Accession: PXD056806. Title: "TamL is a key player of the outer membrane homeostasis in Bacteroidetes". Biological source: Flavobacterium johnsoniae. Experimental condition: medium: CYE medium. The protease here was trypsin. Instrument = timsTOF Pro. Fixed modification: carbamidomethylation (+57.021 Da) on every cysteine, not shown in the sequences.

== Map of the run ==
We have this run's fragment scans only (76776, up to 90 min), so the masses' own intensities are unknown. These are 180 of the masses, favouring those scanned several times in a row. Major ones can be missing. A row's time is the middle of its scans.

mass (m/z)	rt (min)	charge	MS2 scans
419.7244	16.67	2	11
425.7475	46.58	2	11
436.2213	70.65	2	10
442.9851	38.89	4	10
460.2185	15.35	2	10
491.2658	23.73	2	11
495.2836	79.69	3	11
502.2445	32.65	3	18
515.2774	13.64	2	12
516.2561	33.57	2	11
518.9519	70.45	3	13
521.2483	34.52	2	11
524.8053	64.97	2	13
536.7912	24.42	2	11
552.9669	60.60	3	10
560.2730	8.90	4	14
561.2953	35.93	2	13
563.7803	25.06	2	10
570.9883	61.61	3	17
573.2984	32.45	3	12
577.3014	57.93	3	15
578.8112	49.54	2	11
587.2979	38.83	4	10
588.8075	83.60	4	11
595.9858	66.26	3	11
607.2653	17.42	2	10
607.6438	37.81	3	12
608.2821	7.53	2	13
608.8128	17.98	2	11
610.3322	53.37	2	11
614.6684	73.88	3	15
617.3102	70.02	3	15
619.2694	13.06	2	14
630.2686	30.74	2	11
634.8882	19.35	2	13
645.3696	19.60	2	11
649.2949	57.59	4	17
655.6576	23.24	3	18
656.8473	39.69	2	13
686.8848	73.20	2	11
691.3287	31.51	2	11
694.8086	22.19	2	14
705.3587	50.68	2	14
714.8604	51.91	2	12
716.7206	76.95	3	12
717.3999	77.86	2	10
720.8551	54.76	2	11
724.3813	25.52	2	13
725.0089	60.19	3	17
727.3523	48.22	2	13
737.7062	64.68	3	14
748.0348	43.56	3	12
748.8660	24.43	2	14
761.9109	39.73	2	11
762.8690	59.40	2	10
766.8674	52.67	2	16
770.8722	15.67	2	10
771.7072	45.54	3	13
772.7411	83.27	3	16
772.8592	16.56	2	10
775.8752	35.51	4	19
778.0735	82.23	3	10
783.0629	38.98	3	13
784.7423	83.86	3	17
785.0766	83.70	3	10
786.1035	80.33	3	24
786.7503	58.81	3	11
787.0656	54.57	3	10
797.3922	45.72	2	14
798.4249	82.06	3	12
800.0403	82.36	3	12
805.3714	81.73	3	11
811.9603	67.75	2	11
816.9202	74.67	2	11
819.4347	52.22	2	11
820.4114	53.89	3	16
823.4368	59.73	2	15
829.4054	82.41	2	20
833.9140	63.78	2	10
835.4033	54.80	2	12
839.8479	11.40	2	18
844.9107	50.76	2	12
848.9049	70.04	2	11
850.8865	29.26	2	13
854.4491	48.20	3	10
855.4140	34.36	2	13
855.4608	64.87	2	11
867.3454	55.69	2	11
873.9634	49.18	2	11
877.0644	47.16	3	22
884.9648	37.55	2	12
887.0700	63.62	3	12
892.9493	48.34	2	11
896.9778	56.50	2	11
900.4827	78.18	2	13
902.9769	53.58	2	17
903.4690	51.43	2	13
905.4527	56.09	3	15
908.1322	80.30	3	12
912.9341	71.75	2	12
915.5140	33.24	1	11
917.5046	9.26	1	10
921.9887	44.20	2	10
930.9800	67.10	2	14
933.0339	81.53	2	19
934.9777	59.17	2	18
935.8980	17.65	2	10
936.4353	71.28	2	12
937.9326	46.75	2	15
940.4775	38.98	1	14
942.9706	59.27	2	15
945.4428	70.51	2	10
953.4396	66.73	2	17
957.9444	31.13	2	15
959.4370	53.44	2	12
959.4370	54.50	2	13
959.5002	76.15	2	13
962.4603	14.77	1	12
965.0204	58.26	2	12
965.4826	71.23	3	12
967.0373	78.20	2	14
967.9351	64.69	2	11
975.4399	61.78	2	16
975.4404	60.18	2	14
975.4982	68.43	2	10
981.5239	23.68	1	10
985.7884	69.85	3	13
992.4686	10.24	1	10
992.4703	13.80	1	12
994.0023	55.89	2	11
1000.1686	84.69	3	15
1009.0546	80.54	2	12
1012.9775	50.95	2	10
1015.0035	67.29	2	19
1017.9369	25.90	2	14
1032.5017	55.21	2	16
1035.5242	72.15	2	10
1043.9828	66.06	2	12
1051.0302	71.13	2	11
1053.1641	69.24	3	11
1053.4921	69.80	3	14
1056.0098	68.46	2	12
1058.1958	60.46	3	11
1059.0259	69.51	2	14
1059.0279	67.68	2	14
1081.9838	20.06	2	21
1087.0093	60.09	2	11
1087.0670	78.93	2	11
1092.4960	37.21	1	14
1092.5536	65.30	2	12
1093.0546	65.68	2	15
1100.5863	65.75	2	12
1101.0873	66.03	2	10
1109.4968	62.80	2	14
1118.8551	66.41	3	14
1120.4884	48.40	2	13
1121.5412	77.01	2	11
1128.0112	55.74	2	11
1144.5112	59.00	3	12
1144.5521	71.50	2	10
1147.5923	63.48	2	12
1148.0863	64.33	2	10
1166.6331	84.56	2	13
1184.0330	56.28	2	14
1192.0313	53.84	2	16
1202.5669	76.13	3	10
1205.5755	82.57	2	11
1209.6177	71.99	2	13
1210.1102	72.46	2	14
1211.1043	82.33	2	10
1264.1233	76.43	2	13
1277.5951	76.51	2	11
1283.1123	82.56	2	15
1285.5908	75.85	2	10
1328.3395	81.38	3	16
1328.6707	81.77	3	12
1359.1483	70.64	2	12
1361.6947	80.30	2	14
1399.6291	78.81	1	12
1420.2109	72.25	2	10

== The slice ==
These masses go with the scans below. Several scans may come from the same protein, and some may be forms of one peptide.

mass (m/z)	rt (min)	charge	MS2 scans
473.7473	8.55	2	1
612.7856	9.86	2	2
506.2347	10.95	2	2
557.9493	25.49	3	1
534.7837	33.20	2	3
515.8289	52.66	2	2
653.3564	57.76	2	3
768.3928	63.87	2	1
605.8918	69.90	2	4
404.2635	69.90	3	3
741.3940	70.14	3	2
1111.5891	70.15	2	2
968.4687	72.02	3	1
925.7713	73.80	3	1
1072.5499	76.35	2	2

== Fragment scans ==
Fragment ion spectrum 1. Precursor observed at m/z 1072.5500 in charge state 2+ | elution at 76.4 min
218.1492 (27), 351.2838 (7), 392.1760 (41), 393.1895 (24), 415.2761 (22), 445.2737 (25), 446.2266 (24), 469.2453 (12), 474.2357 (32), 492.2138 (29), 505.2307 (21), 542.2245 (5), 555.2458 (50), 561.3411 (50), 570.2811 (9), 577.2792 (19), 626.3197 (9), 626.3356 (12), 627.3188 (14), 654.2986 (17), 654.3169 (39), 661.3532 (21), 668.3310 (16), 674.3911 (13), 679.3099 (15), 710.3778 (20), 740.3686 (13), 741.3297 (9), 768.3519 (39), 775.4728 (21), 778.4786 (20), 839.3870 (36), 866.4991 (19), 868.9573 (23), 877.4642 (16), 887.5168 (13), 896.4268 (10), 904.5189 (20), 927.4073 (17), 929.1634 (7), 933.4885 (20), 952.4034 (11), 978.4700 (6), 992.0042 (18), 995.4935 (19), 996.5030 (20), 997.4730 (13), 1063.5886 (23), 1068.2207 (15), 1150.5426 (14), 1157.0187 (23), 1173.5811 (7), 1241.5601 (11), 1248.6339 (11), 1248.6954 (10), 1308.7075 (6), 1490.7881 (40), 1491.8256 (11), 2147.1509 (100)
Peaks accounted for: 555.2458 -> b4, 561.3411 -> y5, 392.1760 -> b3, 1490.7881 -> y15, 654.3169 -> b5, 768.3519 -> b6, 839.3870 -> b7, 218.1492 -> y2, 775.4728 -> y7, 933.4885 -> y18^2+, 996.5030 -> b9 M+1, 904.5189 -> y8, 995.4935 -> b9, 896.4268 -> b8, 1248.6954 -> y12, 626.3197 -> a5, 978.4700 -> b9-NH3
Candidates, best first:
  DYLYVNAGVSTGETIFPVAK, 99%

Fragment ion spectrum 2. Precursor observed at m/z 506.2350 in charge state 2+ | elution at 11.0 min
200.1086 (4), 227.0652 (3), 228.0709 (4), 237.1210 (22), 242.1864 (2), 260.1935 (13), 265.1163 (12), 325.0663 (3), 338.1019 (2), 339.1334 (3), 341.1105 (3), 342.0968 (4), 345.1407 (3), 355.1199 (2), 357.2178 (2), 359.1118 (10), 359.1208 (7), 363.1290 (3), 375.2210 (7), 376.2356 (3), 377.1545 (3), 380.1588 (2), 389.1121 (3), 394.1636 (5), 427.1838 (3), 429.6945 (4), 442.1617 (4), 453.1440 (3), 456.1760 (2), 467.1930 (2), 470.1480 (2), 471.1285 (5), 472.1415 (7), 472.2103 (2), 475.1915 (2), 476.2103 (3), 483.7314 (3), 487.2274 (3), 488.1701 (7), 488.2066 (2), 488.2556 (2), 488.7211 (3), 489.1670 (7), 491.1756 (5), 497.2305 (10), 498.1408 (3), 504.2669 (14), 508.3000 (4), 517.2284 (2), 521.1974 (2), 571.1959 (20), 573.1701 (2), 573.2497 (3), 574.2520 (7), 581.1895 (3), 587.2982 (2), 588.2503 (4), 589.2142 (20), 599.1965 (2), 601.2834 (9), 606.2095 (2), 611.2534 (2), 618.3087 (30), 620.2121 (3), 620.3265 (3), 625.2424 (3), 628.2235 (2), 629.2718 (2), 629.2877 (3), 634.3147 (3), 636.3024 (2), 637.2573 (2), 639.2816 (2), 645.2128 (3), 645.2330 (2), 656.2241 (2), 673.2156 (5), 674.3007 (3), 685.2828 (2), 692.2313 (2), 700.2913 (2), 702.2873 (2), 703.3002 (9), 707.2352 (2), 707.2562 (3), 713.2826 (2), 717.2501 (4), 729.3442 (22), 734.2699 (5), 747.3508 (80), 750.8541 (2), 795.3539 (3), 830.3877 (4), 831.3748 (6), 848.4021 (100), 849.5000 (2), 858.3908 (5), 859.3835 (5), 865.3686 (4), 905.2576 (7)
Peaks accounted for: 848.4021 -> y7, 747.3508 -> y6, 618.3087 -> y5, 729.3442 -> y6-H2O, 237.1210 -> a2, 504.2669 -> y4, 260.1935 -> y2, 265.1163 -> b2, 497.2305 -> prec-H2O^2+, 601.2834 -> y5-NH3, 375.2210 -> y3, 359.1208 -> NED internal, 831.3748 -> y7-NH3, 394.1636 -> b3, 491.1756 -> b4-NH3, 734.2699 -> b6-H2O, 830.3877 -> y7-H2O, 865.3686 -> b7, 620.2121 -> b5-NH3, 341.1105 -> NED-H2O internal, 345.1407 -> TEN internal, 637.2573 -> b5, 357.2178 -> y3-H2O, 242.1864 -> y2-H2O
Candidates, best first:
  YTENEDIK, 99%

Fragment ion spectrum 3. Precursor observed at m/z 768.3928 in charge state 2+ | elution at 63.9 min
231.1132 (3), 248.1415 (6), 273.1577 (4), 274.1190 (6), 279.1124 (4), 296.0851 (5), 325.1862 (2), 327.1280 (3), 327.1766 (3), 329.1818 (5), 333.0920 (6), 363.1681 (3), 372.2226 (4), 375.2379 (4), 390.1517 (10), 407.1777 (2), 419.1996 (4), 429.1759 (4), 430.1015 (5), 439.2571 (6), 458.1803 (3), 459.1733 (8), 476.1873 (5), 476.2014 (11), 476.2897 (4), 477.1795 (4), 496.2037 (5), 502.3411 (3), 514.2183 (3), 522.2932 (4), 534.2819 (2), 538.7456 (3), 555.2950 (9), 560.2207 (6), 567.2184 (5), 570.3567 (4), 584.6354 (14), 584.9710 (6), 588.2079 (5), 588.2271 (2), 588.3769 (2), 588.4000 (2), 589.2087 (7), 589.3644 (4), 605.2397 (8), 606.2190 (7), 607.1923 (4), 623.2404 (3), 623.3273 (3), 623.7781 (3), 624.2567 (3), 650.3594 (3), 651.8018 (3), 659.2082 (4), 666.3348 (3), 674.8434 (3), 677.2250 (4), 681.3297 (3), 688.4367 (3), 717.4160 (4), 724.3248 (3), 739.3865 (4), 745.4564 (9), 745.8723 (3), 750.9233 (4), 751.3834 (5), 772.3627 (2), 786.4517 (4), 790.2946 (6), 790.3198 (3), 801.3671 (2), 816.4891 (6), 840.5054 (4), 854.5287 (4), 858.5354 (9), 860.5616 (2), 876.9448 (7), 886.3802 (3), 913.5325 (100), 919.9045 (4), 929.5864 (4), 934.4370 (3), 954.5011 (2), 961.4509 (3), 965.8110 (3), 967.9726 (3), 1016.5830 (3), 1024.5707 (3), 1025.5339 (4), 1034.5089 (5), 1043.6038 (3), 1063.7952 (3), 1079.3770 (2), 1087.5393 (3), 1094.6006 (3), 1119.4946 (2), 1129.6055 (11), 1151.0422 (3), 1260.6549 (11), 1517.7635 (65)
Peaks accounted for: 913.5325 -> y9, 1129.6055 -> y11, 1260.6549 -> y12, 476.2014 -> b4-H2O, 390.1517 -> b3-NH3, 605.2397 -> b5-H2O, 606.2190 -> b5-NH3, 816.4891 -> y8, 248.1415 -> a2, 439.2571 -> PVEI internal, 329.1818 -> TVGA internal, 477.1795 -> b4-NH3, 1025.5339 -> y10-NH3, 570.3567 -> y6-H2O, 717.4160 -> y7, 1024.5707 -> y10-H2O, 623.2404 -> b5, 407.1777 -> b3, 801.3671 -> b7-H2O, 588.3769 -> y6
Candidates, best first:
  QFMSEPVEITVGAK, 90%

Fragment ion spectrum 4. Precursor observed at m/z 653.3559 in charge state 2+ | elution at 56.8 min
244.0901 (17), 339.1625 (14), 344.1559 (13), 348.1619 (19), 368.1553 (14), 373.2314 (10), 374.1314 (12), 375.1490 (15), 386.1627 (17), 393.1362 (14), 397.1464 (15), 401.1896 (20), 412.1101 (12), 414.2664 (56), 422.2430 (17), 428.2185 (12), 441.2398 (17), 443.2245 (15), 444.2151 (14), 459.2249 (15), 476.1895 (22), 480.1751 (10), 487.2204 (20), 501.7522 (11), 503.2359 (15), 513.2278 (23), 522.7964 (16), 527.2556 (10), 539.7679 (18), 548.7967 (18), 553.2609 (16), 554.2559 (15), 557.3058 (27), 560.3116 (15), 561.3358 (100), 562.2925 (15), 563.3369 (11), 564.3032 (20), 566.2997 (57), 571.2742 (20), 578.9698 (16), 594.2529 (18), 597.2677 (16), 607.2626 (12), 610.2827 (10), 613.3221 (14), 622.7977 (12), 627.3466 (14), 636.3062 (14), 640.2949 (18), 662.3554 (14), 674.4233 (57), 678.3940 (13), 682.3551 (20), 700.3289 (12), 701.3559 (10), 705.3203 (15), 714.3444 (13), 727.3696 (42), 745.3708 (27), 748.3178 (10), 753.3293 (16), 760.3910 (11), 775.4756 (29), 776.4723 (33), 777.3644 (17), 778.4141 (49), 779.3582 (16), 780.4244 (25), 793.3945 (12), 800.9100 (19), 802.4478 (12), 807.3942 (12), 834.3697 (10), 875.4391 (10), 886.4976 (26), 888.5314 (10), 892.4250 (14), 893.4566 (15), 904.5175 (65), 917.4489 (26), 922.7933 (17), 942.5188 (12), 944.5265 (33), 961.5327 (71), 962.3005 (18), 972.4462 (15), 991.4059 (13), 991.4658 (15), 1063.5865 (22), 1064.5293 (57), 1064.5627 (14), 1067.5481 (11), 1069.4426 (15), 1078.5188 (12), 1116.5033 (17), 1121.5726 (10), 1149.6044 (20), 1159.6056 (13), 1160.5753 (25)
Against scan 1, the neutral mass is about 838.39 Da lighter. Shared peaks include scan 1's y5, y7 and y8.
Peaks accounted for: 561.3358 -> y5, 961.5327 -> y9, 904.5175 -> y8, 566.2997 -> y11-H2O^2+, 674.4233 -> y6, 414.2664 -> y4, 727.3696 -> b8-H2O, 944.5265 -> y9-NH3, 775.4756 -> y7, 745.3708 -> b8, 886.4976 -> y8-H2O, 513.2278 -> b6-H2O, 1149.6044 -> y11, 522.7964 -> y10-H2O^2+, 375.1490 -> STGE internal, 892.4250 -> b9, 1159.6056 -> b12
Candidates, best first:
  GVSTGETIFPVAK, 99%

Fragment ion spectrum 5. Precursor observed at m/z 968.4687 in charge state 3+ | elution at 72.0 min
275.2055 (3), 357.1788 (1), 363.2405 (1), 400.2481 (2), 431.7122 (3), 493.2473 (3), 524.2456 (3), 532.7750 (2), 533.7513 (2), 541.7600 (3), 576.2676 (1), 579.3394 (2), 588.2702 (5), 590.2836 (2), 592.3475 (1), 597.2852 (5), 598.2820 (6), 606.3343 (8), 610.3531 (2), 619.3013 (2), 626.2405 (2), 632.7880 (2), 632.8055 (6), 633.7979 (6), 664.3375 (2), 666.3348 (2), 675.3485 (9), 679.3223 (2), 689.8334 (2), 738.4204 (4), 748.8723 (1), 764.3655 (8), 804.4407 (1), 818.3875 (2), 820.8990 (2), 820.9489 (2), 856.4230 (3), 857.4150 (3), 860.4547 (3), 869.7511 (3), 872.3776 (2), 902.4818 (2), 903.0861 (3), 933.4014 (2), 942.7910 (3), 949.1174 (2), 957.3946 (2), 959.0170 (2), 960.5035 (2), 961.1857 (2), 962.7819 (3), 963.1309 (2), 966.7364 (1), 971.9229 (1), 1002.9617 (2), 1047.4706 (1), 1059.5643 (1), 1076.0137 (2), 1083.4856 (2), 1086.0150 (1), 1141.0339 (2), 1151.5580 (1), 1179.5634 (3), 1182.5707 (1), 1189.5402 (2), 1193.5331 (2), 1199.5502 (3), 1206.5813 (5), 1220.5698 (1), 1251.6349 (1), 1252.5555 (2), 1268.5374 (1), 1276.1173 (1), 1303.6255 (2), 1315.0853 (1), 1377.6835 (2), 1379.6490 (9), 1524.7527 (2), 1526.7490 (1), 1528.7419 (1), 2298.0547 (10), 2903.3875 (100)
Peaks accounted for: 2903.3875 -> prec, 2298.0547 -> y19, 1379.6490 -> y11, 606.3343 -> b6, 632.8055 -> b12^2+, 597.2852 -> b11^2+, 588.2702 -> b11-H2O^2+, 738.4204 -> y6, 1179.5634 -> y9, 524.2456 -> b10-H2O^2+, 493.2473 -> b5, 275.2055 -> y2, 962.7819 -> prec-NH3^3+, 1193.5331 -> b11, 1076.0137 -> y18-H2O^2+, 590.2836 -> y9^2+, 818.3875 -> b15-H2O^2+, 532.7750 -> y8^2+, 1189.5402 -> b21-NH3^2+, 1377.6835 -> b13, 1083.4856 -> b19^2+, 610.3531 -> y5, 1524.7527 -> b14, 1141.0339 -> y19-NH3^2+, 357.1788 -> IEN internal, 1315.0853 -> b23^2+, 592.3475 -> y5-H2O, 1047.4706 -> b10-H2O
Candidates, best first:
  ANIGHIENDTQALFEADYYQTFSKK, 90%

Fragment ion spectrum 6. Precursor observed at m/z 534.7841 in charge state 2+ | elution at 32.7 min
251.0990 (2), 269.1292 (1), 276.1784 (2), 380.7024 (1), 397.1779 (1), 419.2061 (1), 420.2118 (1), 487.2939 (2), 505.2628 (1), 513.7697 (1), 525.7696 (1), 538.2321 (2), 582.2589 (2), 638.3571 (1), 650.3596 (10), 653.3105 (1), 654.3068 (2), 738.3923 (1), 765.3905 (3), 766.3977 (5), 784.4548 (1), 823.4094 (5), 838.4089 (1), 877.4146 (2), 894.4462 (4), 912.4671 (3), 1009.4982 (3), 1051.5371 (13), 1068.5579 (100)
Peaks accounted for: 1068.5579 -> prec, 650.3596 -> y6, 766.3977 -> b6, 823.4094 -> b7, 894.4462 -> b8, 912.4671 -> y8, 765.3905 -> y7, 877.4146 -> b8-NH3, 487.2939 -> y5, 276.1784 -> a2, 582.2589 -> b4, 419.2061 -> b3, 525.7696 -> prec-H2O^2+, 738.3923 -> a6, 653.3105 -> b5
Candidates, best first:
  RFDYALGAR, 99%

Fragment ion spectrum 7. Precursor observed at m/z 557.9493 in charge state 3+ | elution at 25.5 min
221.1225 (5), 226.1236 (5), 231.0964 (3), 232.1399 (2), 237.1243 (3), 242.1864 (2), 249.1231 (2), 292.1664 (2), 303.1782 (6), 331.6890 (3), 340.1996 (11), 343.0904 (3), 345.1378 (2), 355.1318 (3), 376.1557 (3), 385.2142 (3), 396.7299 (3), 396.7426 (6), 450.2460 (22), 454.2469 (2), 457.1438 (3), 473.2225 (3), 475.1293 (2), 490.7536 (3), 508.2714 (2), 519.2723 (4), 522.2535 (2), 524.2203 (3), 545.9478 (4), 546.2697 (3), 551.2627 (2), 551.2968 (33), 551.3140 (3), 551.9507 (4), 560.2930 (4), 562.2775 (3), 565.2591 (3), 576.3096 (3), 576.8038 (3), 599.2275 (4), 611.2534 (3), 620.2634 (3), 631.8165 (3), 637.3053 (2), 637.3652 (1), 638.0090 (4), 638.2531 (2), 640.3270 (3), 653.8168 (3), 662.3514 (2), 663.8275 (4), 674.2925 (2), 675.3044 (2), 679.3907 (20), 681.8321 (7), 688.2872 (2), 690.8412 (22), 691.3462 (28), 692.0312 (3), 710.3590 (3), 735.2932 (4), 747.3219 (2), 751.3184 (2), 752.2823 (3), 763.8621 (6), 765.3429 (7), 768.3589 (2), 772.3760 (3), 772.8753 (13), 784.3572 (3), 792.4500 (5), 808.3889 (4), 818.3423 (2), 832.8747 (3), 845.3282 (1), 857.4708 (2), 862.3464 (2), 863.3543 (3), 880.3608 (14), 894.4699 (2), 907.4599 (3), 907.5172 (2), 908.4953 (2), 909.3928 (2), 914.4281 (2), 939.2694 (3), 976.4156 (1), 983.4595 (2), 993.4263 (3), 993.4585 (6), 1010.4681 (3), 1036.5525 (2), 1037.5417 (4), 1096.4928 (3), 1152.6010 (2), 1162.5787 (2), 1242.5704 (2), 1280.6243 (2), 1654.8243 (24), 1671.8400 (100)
Peaks accounted for: 1671.8400 -> prec, 551.2968 -> y5, 691.3462 -> y12^2+ M+1, 690.8412 -> y12^2+, 450.2460 -> y4, 679.3907 -> y6, 880.3608 -> b7, 340.1996 -> y6^2+, 765.3429 -> b6, 681.8321 -> y12-H2O^2+, 993.4585 -> b8, 396.7426 -> y7^2+, 763.8621 -> y13-NH3^2+, 303.1782 -> y3, 551.9507 -> prec-H2O^3+, 772.3760 -> y13^2+, 863.3543 -> b7-NH3, 631.8165 -> y11-NH3^2+, 331.6890 -> y6-NH3^2+, 640.3270 -> y11^2+, 522.2535 -> b4, 292.1664 -> b2, 662.3514 -> y6-NH3, 232.1399 -> y2, 862.3464 -> b7-H2O, 1036.5525 -> y9, 907.5172 -> y8, 454.2469 -> y8^2+, 747.3219 -> b6-H2O, 976.4156 -> b8-NH3
Candidates, best first:
  KYTENEDIKTFAGR, 99%

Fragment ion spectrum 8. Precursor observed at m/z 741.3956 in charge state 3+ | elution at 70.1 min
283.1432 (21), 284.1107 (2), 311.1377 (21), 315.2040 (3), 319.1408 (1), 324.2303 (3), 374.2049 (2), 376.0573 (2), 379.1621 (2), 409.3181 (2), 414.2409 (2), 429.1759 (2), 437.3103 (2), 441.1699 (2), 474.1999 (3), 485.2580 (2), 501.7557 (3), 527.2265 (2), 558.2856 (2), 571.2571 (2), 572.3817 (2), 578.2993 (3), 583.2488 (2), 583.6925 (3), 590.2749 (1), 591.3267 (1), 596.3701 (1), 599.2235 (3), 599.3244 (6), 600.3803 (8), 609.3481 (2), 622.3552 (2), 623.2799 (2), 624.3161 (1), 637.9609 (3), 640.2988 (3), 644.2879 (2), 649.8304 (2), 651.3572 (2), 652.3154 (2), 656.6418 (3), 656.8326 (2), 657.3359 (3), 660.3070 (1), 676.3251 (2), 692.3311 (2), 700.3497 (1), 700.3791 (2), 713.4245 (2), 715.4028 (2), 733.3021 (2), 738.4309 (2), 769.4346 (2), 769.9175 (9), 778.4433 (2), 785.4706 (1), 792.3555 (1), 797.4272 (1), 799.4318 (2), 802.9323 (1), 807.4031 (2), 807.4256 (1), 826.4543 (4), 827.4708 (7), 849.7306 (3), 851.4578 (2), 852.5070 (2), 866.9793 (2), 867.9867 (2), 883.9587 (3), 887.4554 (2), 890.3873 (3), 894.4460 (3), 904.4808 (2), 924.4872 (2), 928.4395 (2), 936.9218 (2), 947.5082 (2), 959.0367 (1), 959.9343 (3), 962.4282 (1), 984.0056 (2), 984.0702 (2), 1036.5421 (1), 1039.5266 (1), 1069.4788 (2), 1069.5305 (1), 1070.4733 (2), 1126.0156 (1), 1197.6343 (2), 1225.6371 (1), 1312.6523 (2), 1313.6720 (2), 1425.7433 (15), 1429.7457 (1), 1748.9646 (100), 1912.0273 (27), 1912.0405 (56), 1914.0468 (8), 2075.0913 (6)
Peaks accounted for: 1748.9646 -> y16, 1912.0273 -> y17, 311.1377 -> b2, 283.1432 -> a2, 1425.7433 -> y13, 769.9175 -> y14^2+, 827.4708 -> y7, 599.3244 -> y11^2+, 2075.0913 -> y18, 826.4543 -> y15^2+, 315.2040 -> y3, 474.1999 -> b3, 324.2303 -> PII internal, 657.3359 -> y12^2+ M+1, 947.5082 -> y17-H2O^2+, 374.2049 -> YPI internal, 1197.6343 -> y11, 571.2571 -> b4, 713.4245 -> y6, 414.2409 -> y7^2+, 656.8326 -> y12^2+, 437.3103 -> PIII internal, 1312.6523 -> y12, 797.4272 -> b6
Candidates, best first:
  FYYPIIIDGQNANIERPAK, 99%

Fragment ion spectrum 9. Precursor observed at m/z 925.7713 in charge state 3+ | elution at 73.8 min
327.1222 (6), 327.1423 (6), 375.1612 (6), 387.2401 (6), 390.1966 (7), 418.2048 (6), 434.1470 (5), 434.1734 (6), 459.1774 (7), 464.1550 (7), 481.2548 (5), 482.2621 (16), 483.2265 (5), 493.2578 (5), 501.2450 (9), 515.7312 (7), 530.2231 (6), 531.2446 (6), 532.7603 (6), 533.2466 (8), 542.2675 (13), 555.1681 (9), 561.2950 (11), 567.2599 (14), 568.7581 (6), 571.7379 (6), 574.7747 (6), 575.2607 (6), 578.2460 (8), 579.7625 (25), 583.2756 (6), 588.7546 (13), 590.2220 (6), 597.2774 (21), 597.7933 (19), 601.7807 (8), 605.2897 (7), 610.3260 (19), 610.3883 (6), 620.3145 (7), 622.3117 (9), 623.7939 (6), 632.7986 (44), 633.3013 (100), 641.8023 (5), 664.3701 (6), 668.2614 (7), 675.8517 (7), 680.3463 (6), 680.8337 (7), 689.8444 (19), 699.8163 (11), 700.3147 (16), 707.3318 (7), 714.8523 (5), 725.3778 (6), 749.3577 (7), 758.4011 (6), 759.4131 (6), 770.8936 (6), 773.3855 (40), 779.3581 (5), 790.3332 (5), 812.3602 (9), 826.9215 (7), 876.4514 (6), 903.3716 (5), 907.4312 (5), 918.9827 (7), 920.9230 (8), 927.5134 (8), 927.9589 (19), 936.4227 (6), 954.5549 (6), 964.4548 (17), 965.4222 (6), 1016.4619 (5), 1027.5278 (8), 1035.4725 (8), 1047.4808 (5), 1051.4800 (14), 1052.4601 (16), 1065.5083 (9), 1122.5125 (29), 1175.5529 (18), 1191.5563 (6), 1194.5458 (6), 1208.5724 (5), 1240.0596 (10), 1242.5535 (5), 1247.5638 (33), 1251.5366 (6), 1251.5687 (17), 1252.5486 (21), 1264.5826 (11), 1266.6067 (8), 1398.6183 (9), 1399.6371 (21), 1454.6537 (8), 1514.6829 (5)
Relative to scan 5, the neutral mass is about 128.09 Da lighter. Shared peaks include that scan's b5, b11^2+ and b12^2+. Moved by the same mass: scan 5's y5 to 482.2621 (y4 here), y6 to 610.3260 (y5 here), y9 to 1051.4800 (y8 here), y11 to 1251.5687 (y10 here).
Peaks accounted for: 632.7986 -> b12^2+, 773.3855 -> y6, 1247.5638 -> b12-NH3, 1122.5125 -> y9, 597.2774 -> b11^2+, 610.3260 -> y5, 1175.5529 -> b11-H2O, 1251.5687 -> y10, 964.4548 -> b9, 482.2621 -> y4, 700.3147 -> y11^2+ M+1, 1051.4800 -> y8, 1264.5826 -> b12, 699.8163 -> y11^2+, 1065.5083 -> b10, 1398.6183 -> y11, 533.2466 -> b10^2+, 680.8337 -> b13-NH3^2+, 623.7939 -> b12-H2O^2+, 680.3463 -> b13-H2O^2+, 493.2578 -> b5, 1047.4808 -> b10-H2O
Candidates, best first:
  ANIGHIENDTQALFEADYYQTFSK, 99%

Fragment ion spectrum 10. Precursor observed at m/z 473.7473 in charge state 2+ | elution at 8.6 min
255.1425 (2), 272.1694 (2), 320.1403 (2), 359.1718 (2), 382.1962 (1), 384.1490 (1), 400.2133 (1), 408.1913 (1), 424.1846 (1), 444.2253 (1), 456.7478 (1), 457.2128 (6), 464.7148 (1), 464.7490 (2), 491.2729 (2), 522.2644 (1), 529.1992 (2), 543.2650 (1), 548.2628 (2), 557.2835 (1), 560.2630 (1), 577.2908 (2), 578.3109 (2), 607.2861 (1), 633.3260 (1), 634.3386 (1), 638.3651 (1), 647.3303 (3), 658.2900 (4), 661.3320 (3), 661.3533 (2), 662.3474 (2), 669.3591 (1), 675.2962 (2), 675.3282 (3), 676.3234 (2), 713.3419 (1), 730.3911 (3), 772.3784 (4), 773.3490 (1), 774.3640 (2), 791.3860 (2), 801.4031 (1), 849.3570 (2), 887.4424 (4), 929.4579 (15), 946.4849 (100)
Peaks accounted for: 946.4849 -> prec, 457.2128 -> b4, 658.2900 -> b6-NH3, 772.3784 -> b7, 661.3320 -> y6, 675.3282 -> b6, 255.1425 -> y2-NH3, 464.7490 -> prec-H2O^2+, 272.1694 -> y2, 773.3490 -> y7-NH3
Candidates, best first:
  REGNFAPR, 90%

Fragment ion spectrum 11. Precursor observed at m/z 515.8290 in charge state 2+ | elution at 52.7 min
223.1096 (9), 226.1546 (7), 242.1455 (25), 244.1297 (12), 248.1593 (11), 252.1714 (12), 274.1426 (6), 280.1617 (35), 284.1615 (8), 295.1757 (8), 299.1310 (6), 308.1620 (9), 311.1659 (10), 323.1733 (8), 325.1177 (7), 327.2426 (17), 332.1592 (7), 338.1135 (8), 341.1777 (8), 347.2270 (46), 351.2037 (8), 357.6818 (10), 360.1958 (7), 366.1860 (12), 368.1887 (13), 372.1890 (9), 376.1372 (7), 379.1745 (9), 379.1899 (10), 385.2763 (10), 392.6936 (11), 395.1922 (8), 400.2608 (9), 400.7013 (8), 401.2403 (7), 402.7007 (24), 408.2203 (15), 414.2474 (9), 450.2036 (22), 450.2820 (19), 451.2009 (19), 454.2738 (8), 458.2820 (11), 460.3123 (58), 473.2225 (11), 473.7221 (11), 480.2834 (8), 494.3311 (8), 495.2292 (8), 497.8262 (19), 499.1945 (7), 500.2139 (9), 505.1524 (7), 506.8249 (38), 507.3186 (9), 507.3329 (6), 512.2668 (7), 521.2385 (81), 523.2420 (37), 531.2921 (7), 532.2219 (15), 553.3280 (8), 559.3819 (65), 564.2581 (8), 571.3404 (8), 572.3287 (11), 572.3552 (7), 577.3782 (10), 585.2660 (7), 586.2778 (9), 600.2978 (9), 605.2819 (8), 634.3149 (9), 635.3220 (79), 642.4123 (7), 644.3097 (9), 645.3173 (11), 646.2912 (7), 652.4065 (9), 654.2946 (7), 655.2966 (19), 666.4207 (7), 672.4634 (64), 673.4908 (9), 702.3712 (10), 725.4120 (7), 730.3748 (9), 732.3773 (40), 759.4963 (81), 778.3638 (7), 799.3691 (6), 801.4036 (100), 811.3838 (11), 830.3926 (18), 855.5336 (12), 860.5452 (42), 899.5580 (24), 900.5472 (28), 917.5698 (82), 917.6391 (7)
Peaks accounted for: 917.5698 -> y9, 759.4963 -> y7, 559.3819 -> y5, 672.4634 -> y6, 460.3123 -> y4, 347.2270 -> y3, 860.5452 -> y8, 506.8249 -> prec-H2O^2+, 900.5472 -> y9-NH3, 899.5580 -> y9-H2O, 450.2820 -> y9-H2O^2+, 248.1593 -> y2, 507.3186 -> prec-NH3^2+, 341.1777 -> b4-H2O, 571.3404 -> b6, 553.3280 -> b6-H2O, 666.4207 -> b7-H2O, 401.2403 -> TSIV internal
Candidates, best first:
  LGTSIVIVTK, 99%

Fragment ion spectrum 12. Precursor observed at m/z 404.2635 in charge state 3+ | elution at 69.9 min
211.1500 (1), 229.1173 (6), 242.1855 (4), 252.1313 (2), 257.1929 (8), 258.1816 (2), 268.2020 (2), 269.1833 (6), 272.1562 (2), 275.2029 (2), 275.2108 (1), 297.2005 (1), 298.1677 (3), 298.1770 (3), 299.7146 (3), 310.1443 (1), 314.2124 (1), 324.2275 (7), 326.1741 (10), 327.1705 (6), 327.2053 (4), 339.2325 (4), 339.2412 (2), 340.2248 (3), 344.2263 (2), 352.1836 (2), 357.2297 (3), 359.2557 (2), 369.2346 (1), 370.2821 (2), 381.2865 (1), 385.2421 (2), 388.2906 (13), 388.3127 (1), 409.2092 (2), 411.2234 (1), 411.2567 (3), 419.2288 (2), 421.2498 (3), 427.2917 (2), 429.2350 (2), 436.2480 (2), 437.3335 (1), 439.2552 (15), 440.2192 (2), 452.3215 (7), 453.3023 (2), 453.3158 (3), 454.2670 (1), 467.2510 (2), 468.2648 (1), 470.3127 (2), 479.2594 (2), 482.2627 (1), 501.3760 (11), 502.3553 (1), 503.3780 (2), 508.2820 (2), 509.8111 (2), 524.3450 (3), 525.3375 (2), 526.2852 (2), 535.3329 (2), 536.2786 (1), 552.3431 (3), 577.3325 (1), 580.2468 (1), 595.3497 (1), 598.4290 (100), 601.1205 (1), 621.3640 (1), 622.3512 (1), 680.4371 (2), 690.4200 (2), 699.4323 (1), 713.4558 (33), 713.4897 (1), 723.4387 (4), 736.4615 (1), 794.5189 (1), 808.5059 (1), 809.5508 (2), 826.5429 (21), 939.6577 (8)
Peaks accounted for: 598.4290 -> y5, 713.4558 -> y6, 826.5429 -> y7, 439.2552 -> LIDP internal, 388.2906 -> y3, 501.3760 -> y4, 324.2275 -> PLL internal, 452.3215 -> PLLK internal, 229.1173 -> ID internal, 242.1855 -> LK internal, 299.7146 -> y5^2+, 357.2297 -> y6^2+, 370.2821 -> y3-H2O, 385.2421 -> b4, 258.1816 -> y2-NH3, 272.1562 -> b3, 470.3127 -> y8^2+, 427.2917 -> LSLI internal, 429.2350 -> SLID internal, 595.3497 -> b6-H2O, 275.2108 -> y2
Candidates, best first:
  ALSLIDPLLKK, 99%

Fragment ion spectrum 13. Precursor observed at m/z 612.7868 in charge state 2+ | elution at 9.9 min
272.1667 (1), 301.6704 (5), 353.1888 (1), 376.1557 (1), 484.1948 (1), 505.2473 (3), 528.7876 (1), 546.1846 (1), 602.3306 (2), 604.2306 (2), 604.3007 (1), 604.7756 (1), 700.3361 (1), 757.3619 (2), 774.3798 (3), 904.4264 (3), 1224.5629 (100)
Peaks accounted for: 1224.5629 -> prec, 301.6704 -> y5^2+, 904.4264 -> y8-NH3, 774.3798 -> y7, 602.3306 -> y5, 757.3619 -> y7-NH3, 700.3361 -> y6-NH3, 272.1667 -> y2
Candidates, best first:
  SESFGDSSRPR, 90%

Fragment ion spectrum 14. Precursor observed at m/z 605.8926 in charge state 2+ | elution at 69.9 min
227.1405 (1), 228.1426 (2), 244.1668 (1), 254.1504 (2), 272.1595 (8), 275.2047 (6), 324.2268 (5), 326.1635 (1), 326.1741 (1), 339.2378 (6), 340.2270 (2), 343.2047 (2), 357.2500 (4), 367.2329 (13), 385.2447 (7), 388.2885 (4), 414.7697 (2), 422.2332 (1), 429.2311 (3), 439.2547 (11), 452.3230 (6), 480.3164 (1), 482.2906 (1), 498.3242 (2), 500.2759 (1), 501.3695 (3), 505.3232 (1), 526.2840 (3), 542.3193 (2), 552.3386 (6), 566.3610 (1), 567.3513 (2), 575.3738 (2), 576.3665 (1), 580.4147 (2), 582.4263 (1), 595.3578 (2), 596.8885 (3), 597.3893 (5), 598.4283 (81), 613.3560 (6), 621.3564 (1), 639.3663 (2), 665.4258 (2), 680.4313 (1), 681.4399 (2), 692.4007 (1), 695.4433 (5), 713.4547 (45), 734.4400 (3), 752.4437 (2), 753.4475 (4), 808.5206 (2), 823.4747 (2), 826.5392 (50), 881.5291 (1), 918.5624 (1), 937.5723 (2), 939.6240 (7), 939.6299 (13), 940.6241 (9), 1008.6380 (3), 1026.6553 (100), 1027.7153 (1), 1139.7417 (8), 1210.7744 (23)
Same neutral mass as scan 12, in a different charge state and at about the same time. Shared peaks include that scan's b3, b4, y2, y3, y5, y6 and y7.
Peaks accounted for: 1026.6553 -> y9, 598.4283 -> y5, 826.5392 -> y7, 713.4547 -> y6, 1210.7744 -> prec, 367.2329 -> b4-H2O, 439.2547 -> LIDP internal, 1139.7417 -> y10, 272.1595 -> b3, 939.6240 -> y8, 385.2447 -> b4, 452.3230 -> PLLK internal, 613.3560 -> b6, 275.2047 -> y2, 324.2268 -> PLL internal, 695.4433 -> y6-H2O, 597.3893 -> prec-H2O^2+ M+1, 357.2500 -> a4, 388.2885 -> y3, 596.8885 -> prec-H2O^2+, 1008.6380 -> y9-H2O, 429.2311 -> SLID internal, 254.1504 -> b3-H2O, 498.3242 -> b5, 808.5206 -> y7-H2O, 918.5624 -> b9-H2O, 480.3164 -> b5-H2O, 505.3232 -> y9-NH3^2+, 244.1668 -> a3, 692.4007 -> b7-H2O
Candidates, best first:
  ALSLIDPLLKK, 99%

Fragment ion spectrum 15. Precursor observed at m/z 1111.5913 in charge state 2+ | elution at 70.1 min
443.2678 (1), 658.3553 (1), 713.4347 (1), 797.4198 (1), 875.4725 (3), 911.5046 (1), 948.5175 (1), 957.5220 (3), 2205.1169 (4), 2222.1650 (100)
Peaks accounted for: 2222.1650 -> prec, 797.4198 -> b6, 713.4347 -> y6
Candidates, best first:
  FYYPIIIDGQNANIERPAK, 60%

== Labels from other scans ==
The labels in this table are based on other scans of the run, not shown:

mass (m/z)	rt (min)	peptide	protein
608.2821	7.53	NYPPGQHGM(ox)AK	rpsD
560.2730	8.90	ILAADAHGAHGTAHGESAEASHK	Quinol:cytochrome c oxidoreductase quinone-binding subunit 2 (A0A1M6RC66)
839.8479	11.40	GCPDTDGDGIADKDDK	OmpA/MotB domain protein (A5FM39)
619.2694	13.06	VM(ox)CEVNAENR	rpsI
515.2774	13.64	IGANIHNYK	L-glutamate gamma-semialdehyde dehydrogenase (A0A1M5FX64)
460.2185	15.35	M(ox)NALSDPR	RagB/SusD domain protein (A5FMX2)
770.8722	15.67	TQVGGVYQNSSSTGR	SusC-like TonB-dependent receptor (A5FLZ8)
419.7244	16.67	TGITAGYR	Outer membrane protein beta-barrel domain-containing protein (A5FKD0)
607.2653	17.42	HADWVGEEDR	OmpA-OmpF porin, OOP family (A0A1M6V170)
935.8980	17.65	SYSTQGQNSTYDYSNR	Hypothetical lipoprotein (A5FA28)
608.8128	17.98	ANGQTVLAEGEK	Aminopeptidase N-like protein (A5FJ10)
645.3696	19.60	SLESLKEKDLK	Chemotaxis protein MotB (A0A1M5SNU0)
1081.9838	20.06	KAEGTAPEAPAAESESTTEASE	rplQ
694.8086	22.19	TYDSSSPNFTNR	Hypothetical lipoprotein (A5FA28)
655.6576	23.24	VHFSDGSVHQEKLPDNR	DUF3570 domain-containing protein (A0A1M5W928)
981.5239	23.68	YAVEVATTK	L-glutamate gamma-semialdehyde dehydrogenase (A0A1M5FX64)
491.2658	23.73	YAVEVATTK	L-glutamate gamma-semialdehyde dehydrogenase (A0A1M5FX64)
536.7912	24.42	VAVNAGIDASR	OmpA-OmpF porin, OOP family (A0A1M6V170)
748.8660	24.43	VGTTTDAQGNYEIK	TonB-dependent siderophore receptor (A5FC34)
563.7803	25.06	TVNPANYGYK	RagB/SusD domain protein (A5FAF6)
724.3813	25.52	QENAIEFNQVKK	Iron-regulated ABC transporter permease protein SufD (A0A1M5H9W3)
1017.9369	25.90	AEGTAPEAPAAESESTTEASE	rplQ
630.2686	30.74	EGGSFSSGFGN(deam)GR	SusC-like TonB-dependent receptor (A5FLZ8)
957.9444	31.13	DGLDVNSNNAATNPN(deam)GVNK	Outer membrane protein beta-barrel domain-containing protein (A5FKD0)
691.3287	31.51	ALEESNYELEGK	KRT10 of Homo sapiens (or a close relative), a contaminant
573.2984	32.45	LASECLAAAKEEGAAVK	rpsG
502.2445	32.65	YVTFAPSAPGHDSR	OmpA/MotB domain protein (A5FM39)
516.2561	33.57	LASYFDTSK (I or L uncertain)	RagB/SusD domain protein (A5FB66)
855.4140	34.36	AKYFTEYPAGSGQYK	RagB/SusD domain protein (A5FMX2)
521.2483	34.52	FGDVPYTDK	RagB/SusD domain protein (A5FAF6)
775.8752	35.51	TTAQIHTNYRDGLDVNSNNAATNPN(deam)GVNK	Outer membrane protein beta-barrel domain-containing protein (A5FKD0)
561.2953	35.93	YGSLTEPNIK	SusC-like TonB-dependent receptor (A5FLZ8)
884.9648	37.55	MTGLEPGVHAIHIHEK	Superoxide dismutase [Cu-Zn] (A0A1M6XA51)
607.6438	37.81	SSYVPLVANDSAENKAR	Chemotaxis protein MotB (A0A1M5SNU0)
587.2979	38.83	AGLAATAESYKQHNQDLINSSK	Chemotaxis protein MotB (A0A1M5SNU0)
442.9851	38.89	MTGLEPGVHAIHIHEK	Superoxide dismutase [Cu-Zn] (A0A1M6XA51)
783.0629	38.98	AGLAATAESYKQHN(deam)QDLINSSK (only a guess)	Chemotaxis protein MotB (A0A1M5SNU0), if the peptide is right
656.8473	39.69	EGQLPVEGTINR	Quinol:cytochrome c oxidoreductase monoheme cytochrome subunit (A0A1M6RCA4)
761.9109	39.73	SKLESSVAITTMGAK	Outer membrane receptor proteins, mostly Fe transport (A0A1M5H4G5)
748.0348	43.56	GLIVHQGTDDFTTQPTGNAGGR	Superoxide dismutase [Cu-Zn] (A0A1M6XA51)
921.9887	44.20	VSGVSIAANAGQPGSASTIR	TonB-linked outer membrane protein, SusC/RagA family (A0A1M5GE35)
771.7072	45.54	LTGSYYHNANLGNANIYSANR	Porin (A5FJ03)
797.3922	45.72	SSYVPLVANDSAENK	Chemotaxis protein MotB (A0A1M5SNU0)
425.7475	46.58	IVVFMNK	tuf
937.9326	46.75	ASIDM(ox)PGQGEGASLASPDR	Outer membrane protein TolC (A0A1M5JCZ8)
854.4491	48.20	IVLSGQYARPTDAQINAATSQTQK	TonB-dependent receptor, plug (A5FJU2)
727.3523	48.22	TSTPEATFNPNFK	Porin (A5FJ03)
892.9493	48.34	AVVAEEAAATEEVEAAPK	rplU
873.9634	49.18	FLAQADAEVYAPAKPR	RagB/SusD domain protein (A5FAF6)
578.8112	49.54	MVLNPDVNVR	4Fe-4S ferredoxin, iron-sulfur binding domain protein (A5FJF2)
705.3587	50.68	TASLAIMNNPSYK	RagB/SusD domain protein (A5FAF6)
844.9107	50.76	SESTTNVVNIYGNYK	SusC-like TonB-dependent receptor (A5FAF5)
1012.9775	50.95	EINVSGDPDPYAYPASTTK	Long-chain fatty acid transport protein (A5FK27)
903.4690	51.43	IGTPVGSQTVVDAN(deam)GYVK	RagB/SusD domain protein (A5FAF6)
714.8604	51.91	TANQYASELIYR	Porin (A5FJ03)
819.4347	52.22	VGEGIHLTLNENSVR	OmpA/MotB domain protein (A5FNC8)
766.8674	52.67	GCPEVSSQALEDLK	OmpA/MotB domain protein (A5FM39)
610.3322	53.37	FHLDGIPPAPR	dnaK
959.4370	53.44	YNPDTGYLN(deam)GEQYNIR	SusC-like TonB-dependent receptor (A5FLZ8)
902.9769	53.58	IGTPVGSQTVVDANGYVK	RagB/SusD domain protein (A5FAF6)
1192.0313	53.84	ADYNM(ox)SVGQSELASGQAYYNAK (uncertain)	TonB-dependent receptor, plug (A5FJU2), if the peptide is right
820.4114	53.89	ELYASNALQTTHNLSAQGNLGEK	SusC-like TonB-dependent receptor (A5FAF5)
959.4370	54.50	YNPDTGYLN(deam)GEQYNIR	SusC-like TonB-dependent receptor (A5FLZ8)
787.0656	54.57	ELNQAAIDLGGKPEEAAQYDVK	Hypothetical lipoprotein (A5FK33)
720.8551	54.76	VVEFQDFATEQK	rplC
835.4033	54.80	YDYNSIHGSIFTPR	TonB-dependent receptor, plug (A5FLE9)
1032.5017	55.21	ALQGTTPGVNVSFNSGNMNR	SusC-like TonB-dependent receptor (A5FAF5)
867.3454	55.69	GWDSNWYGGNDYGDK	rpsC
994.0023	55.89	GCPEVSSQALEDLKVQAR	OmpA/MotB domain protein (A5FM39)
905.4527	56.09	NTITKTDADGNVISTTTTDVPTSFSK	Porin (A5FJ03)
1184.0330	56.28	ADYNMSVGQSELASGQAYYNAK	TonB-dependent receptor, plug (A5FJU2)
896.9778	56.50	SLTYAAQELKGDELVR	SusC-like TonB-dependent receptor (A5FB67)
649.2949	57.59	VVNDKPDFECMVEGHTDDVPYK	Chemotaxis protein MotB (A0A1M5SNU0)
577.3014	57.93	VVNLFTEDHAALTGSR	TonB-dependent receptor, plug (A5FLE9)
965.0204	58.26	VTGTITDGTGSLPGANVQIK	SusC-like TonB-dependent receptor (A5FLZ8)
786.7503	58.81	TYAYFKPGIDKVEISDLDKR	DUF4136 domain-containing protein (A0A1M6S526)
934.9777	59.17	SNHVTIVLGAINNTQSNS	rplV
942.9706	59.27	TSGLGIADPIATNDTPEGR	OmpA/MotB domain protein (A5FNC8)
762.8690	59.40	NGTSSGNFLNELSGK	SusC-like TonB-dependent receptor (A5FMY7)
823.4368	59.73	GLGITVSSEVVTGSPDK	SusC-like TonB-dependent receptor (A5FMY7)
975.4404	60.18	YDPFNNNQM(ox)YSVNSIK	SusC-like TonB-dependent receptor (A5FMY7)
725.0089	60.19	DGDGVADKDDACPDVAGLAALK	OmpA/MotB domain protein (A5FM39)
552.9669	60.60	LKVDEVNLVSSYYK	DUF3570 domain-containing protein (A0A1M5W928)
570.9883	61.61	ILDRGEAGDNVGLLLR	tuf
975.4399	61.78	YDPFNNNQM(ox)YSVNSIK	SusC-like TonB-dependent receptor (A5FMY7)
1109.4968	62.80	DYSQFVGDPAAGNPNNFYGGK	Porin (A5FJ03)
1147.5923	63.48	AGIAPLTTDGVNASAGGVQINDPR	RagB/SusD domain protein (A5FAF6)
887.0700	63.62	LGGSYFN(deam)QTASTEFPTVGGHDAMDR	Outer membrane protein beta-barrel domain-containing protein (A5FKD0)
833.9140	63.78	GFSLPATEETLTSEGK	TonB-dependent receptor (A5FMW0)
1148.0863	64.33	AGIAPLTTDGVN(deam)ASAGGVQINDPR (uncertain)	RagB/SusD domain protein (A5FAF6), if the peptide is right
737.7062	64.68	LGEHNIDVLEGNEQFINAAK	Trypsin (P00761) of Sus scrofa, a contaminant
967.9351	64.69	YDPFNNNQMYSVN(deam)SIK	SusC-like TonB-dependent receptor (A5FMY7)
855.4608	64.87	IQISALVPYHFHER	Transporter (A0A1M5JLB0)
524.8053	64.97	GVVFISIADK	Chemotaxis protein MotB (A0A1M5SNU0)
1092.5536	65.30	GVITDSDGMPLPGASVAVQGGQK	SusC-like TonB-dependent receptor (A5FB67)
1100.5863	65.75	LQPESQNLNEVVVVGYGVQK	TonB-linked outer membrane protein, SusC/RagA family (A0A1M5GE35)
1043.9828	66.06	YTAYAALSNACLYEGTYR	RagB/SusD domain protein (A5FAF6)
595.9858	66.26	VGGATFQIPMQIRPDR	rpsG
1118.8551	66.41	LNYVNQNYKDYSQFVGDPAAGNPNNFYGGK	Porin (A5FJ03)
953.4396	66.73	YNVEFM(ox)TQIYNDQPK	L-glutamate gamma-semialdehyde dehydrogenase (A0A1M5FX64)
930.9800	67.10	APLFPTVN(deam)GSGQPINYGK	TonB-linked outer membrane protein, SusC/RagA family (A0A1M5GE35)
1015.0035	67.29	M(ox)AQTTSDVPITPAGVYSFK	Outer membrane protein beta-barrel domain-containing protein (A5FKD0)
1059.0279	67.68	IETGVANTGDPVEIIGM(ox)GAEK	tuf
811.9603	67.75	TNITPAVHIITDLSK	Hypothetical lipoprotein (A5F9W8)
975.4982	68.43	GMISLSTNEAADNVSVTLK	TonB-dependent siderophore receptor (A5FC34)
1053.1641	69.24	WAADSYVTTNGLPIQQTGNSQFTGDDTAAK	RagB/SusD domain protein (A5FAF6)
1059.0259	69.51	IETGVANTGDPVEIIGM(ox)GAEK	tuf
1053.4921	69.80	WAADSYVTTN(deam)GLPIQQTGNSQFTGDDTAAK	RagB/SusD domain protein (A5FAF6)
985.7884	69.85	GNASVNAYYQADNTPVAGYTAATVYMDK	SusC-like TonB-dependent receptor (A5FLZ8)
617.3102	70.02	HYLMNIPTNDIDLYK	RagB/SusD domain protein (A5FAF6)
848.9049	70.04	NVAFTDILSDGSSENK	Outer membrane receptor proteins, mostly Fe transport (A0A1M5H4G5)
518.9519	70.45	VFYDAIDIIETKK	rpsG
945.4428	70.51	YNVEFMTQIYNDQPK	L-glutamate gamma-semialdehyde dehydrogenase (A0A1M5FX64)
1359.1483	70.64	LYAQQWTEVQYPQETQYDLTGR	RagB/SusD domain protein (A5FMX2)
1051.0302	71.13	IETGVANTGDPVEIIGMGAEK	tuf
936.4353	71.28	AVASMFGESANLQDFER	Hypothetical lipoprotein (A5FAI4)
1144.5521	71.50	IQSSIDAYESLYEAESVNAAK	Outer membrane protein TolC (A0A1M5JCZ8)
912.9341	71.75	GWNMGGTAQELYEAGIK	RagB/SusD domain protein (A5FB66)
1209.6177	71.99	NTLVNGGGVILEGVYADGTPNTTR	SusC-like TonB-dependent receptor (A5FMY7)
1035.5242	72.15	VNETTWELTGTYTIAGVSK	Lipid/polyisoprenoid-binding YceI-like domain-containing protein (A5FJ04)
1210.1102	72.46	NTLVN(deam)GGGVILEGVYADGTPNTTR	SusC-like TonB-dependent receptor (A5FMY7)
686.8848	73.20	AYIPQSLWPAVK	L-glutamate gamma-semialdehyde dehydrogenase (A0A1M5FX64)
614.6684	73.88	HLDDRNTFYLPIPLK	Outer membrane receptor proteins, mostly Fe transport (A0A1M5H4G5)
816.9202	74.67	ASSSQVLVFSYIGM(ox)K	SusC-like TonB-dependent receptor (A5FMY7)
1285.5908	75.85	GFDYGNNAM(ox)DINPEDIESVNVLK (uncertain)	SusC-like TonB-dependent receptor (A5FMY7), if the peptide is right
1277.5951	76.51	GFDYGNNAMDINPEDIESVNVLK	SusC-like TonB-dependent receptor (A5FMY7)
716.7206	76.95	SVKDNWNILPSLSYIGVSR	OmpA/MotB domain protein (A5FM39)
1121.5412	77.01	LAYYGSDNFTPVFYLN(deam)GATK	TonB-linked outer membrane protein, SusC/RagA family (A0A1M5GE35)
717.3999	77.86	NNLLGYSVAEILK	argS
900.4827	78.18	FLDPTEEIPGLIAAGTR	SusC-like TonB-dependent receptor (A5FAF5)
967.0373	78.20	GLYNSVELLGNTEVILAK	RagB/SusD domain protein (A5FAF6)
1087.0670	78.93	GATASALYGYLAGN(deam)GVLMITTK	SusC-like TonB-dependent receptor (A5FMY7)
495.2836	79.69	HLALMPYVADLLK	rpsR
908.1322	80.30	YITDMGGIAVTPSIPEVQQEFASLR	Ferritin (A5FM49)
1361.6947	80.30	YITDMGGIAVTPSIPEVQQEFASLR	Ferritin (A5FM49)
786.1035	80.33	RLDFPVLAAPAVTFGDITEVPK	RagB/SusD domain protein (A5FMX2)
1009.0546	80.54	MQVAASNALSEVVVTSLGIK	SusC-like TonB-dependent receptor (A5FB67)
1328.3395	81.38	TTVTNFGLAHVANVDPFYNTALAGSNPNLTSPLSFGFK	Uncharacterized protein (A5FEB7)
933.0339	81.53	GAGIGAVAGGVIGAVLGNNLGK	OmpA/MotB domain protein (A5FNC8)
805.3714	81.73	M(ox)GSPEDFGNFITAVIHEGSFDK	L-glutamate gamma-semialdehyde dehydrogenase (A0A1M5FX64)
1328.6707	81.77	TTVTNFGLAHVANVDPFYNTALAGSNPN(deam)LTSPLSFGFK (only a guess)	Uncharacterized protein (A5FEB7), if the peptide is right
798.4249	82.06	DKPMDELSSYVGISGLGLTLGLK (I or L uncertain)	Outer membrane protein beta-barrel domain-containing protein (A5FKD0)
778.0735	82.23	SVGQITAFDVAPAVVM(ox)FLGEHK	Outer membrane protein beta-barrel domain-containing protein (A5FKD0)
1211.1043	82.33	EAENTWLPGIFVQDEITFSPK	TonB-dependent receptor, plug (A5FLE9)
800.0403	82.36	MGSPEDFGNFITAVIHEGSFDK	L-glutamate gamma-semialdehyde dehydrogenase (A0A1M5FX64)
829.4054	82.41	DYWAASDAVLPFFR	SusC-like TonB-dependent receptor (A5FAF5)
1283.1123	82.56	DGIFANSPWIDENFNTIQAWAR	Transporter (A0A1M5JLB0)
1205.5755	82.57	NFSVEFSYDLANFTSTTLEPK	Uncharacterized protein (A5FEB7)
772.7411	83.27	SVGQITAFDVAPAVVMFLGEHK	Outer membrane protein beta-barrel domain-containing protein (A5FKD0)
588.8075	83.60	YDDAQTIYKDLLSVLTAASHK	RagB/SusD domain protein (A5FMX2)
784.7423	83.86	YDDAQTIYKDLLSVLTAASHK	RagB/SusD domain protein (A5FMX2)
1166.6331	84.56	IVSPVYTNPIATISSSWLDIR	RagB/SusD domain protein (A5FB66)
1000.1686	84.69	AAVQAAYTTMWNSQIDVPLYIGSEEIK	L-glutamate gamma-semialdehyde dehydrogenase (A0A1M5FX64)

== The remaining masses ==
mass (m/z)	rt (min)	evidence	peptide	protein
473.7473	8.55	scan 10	REGNFAPR	RNA helicase (A0A1M7BQJ1)
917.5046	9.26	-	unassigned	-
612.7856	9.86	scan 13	SESFGDSSRPR	RNA helicase (A0A1M7BQJ1)
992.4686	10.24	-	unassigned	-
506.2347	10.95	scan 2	YTENEDIK	YaiO beta-barrel domain-containing protein (A5FCY8)
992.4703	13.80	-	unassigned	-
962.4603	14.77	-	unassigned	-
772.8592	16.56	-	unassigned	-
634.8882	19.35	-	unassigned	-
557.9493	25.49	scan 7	KYTENEDIKTFAGR	YaiO beta-barrel domain-containing protein (A5FCY8)
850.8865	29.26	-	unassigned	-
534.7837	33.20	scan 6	RFDYALGAR	YaiO beta-barrel domain-containing protein (A5FCY8)
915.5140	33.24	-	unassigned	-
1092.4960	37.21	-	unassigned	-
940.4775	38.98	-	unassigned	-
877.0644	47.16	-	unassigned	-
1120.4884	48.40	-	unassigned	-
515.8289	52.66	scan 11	LGTSIVIVTK	RNA helicase (A0A1M7BQJ1)
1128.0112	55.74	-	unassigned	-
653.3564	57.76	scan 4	GVSTGETIFPVAK	YaiO beta-barrel domain-containing protein (A5FCY8)
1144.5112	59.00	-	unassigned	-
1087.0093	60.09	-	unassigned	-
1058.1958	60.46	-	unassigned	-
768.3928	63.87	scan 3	QFMSEPVEITVGAK	RNA helicase (A0A1M7BQJ1)
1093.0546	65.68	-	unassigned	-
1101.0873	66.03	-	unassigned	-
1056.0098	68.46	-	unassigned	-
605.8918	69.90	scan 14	ALSLIDPLLKK	YaiO beta-barrel domain-containing protein (A5FCY8)
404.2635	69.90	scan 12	ALSLIDPLLKK	YaiO beta-barrel domain-containing protein (A5FCY8)
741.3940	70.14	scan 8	FYYPIIIDGQNANIERPAK	Hypothetical lipoprotein (A5FAT9)
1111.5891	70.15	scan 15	FYYPIIIDGQNANIERPAK (uncertain)	Hypothetical lipoprotein (A5FAT9), if the peptide is right
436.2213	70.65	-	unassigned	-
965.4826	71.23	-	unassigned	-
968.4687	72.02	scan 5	ANIGHIENDTQALFEADYYQTFSKK	YaiO beta-barrel domain-containing protein (A5FCY8)
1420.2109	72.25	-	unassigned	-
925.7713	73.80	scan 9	ANIGHIENDTQALFEADYYQTFSK	YaiO beta-barrel domain-containing protein (A5FCY8)
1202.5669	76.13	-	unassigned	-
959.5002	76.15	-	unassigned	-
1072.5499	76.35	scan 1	DYLYVNAGVSTGETIFPVAK	YaiO beta-barrel domain-containing protein (A5FCY8)
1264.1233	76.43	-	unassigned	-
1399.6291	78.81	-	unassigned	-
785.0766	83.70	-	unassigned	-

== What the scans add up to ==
- Scans 1, 2, 4, 5, 6, 7, 9, 12 and 14: 8 peptides of YaiO beta-barrel domain-containing protein (Fjoh_3923, A5FCY8). These scans cover residues 43-66, 214-258 and 270-278 of its 404 residues.
- Scans 3, 10, 11 and 13: 4 peptides of RNA helicase (SAMN05444388_105149, A0A1M7BQJ1). These scans cover residues 197-210, 339-348, 560-567 and 619-629 of its 634 residues.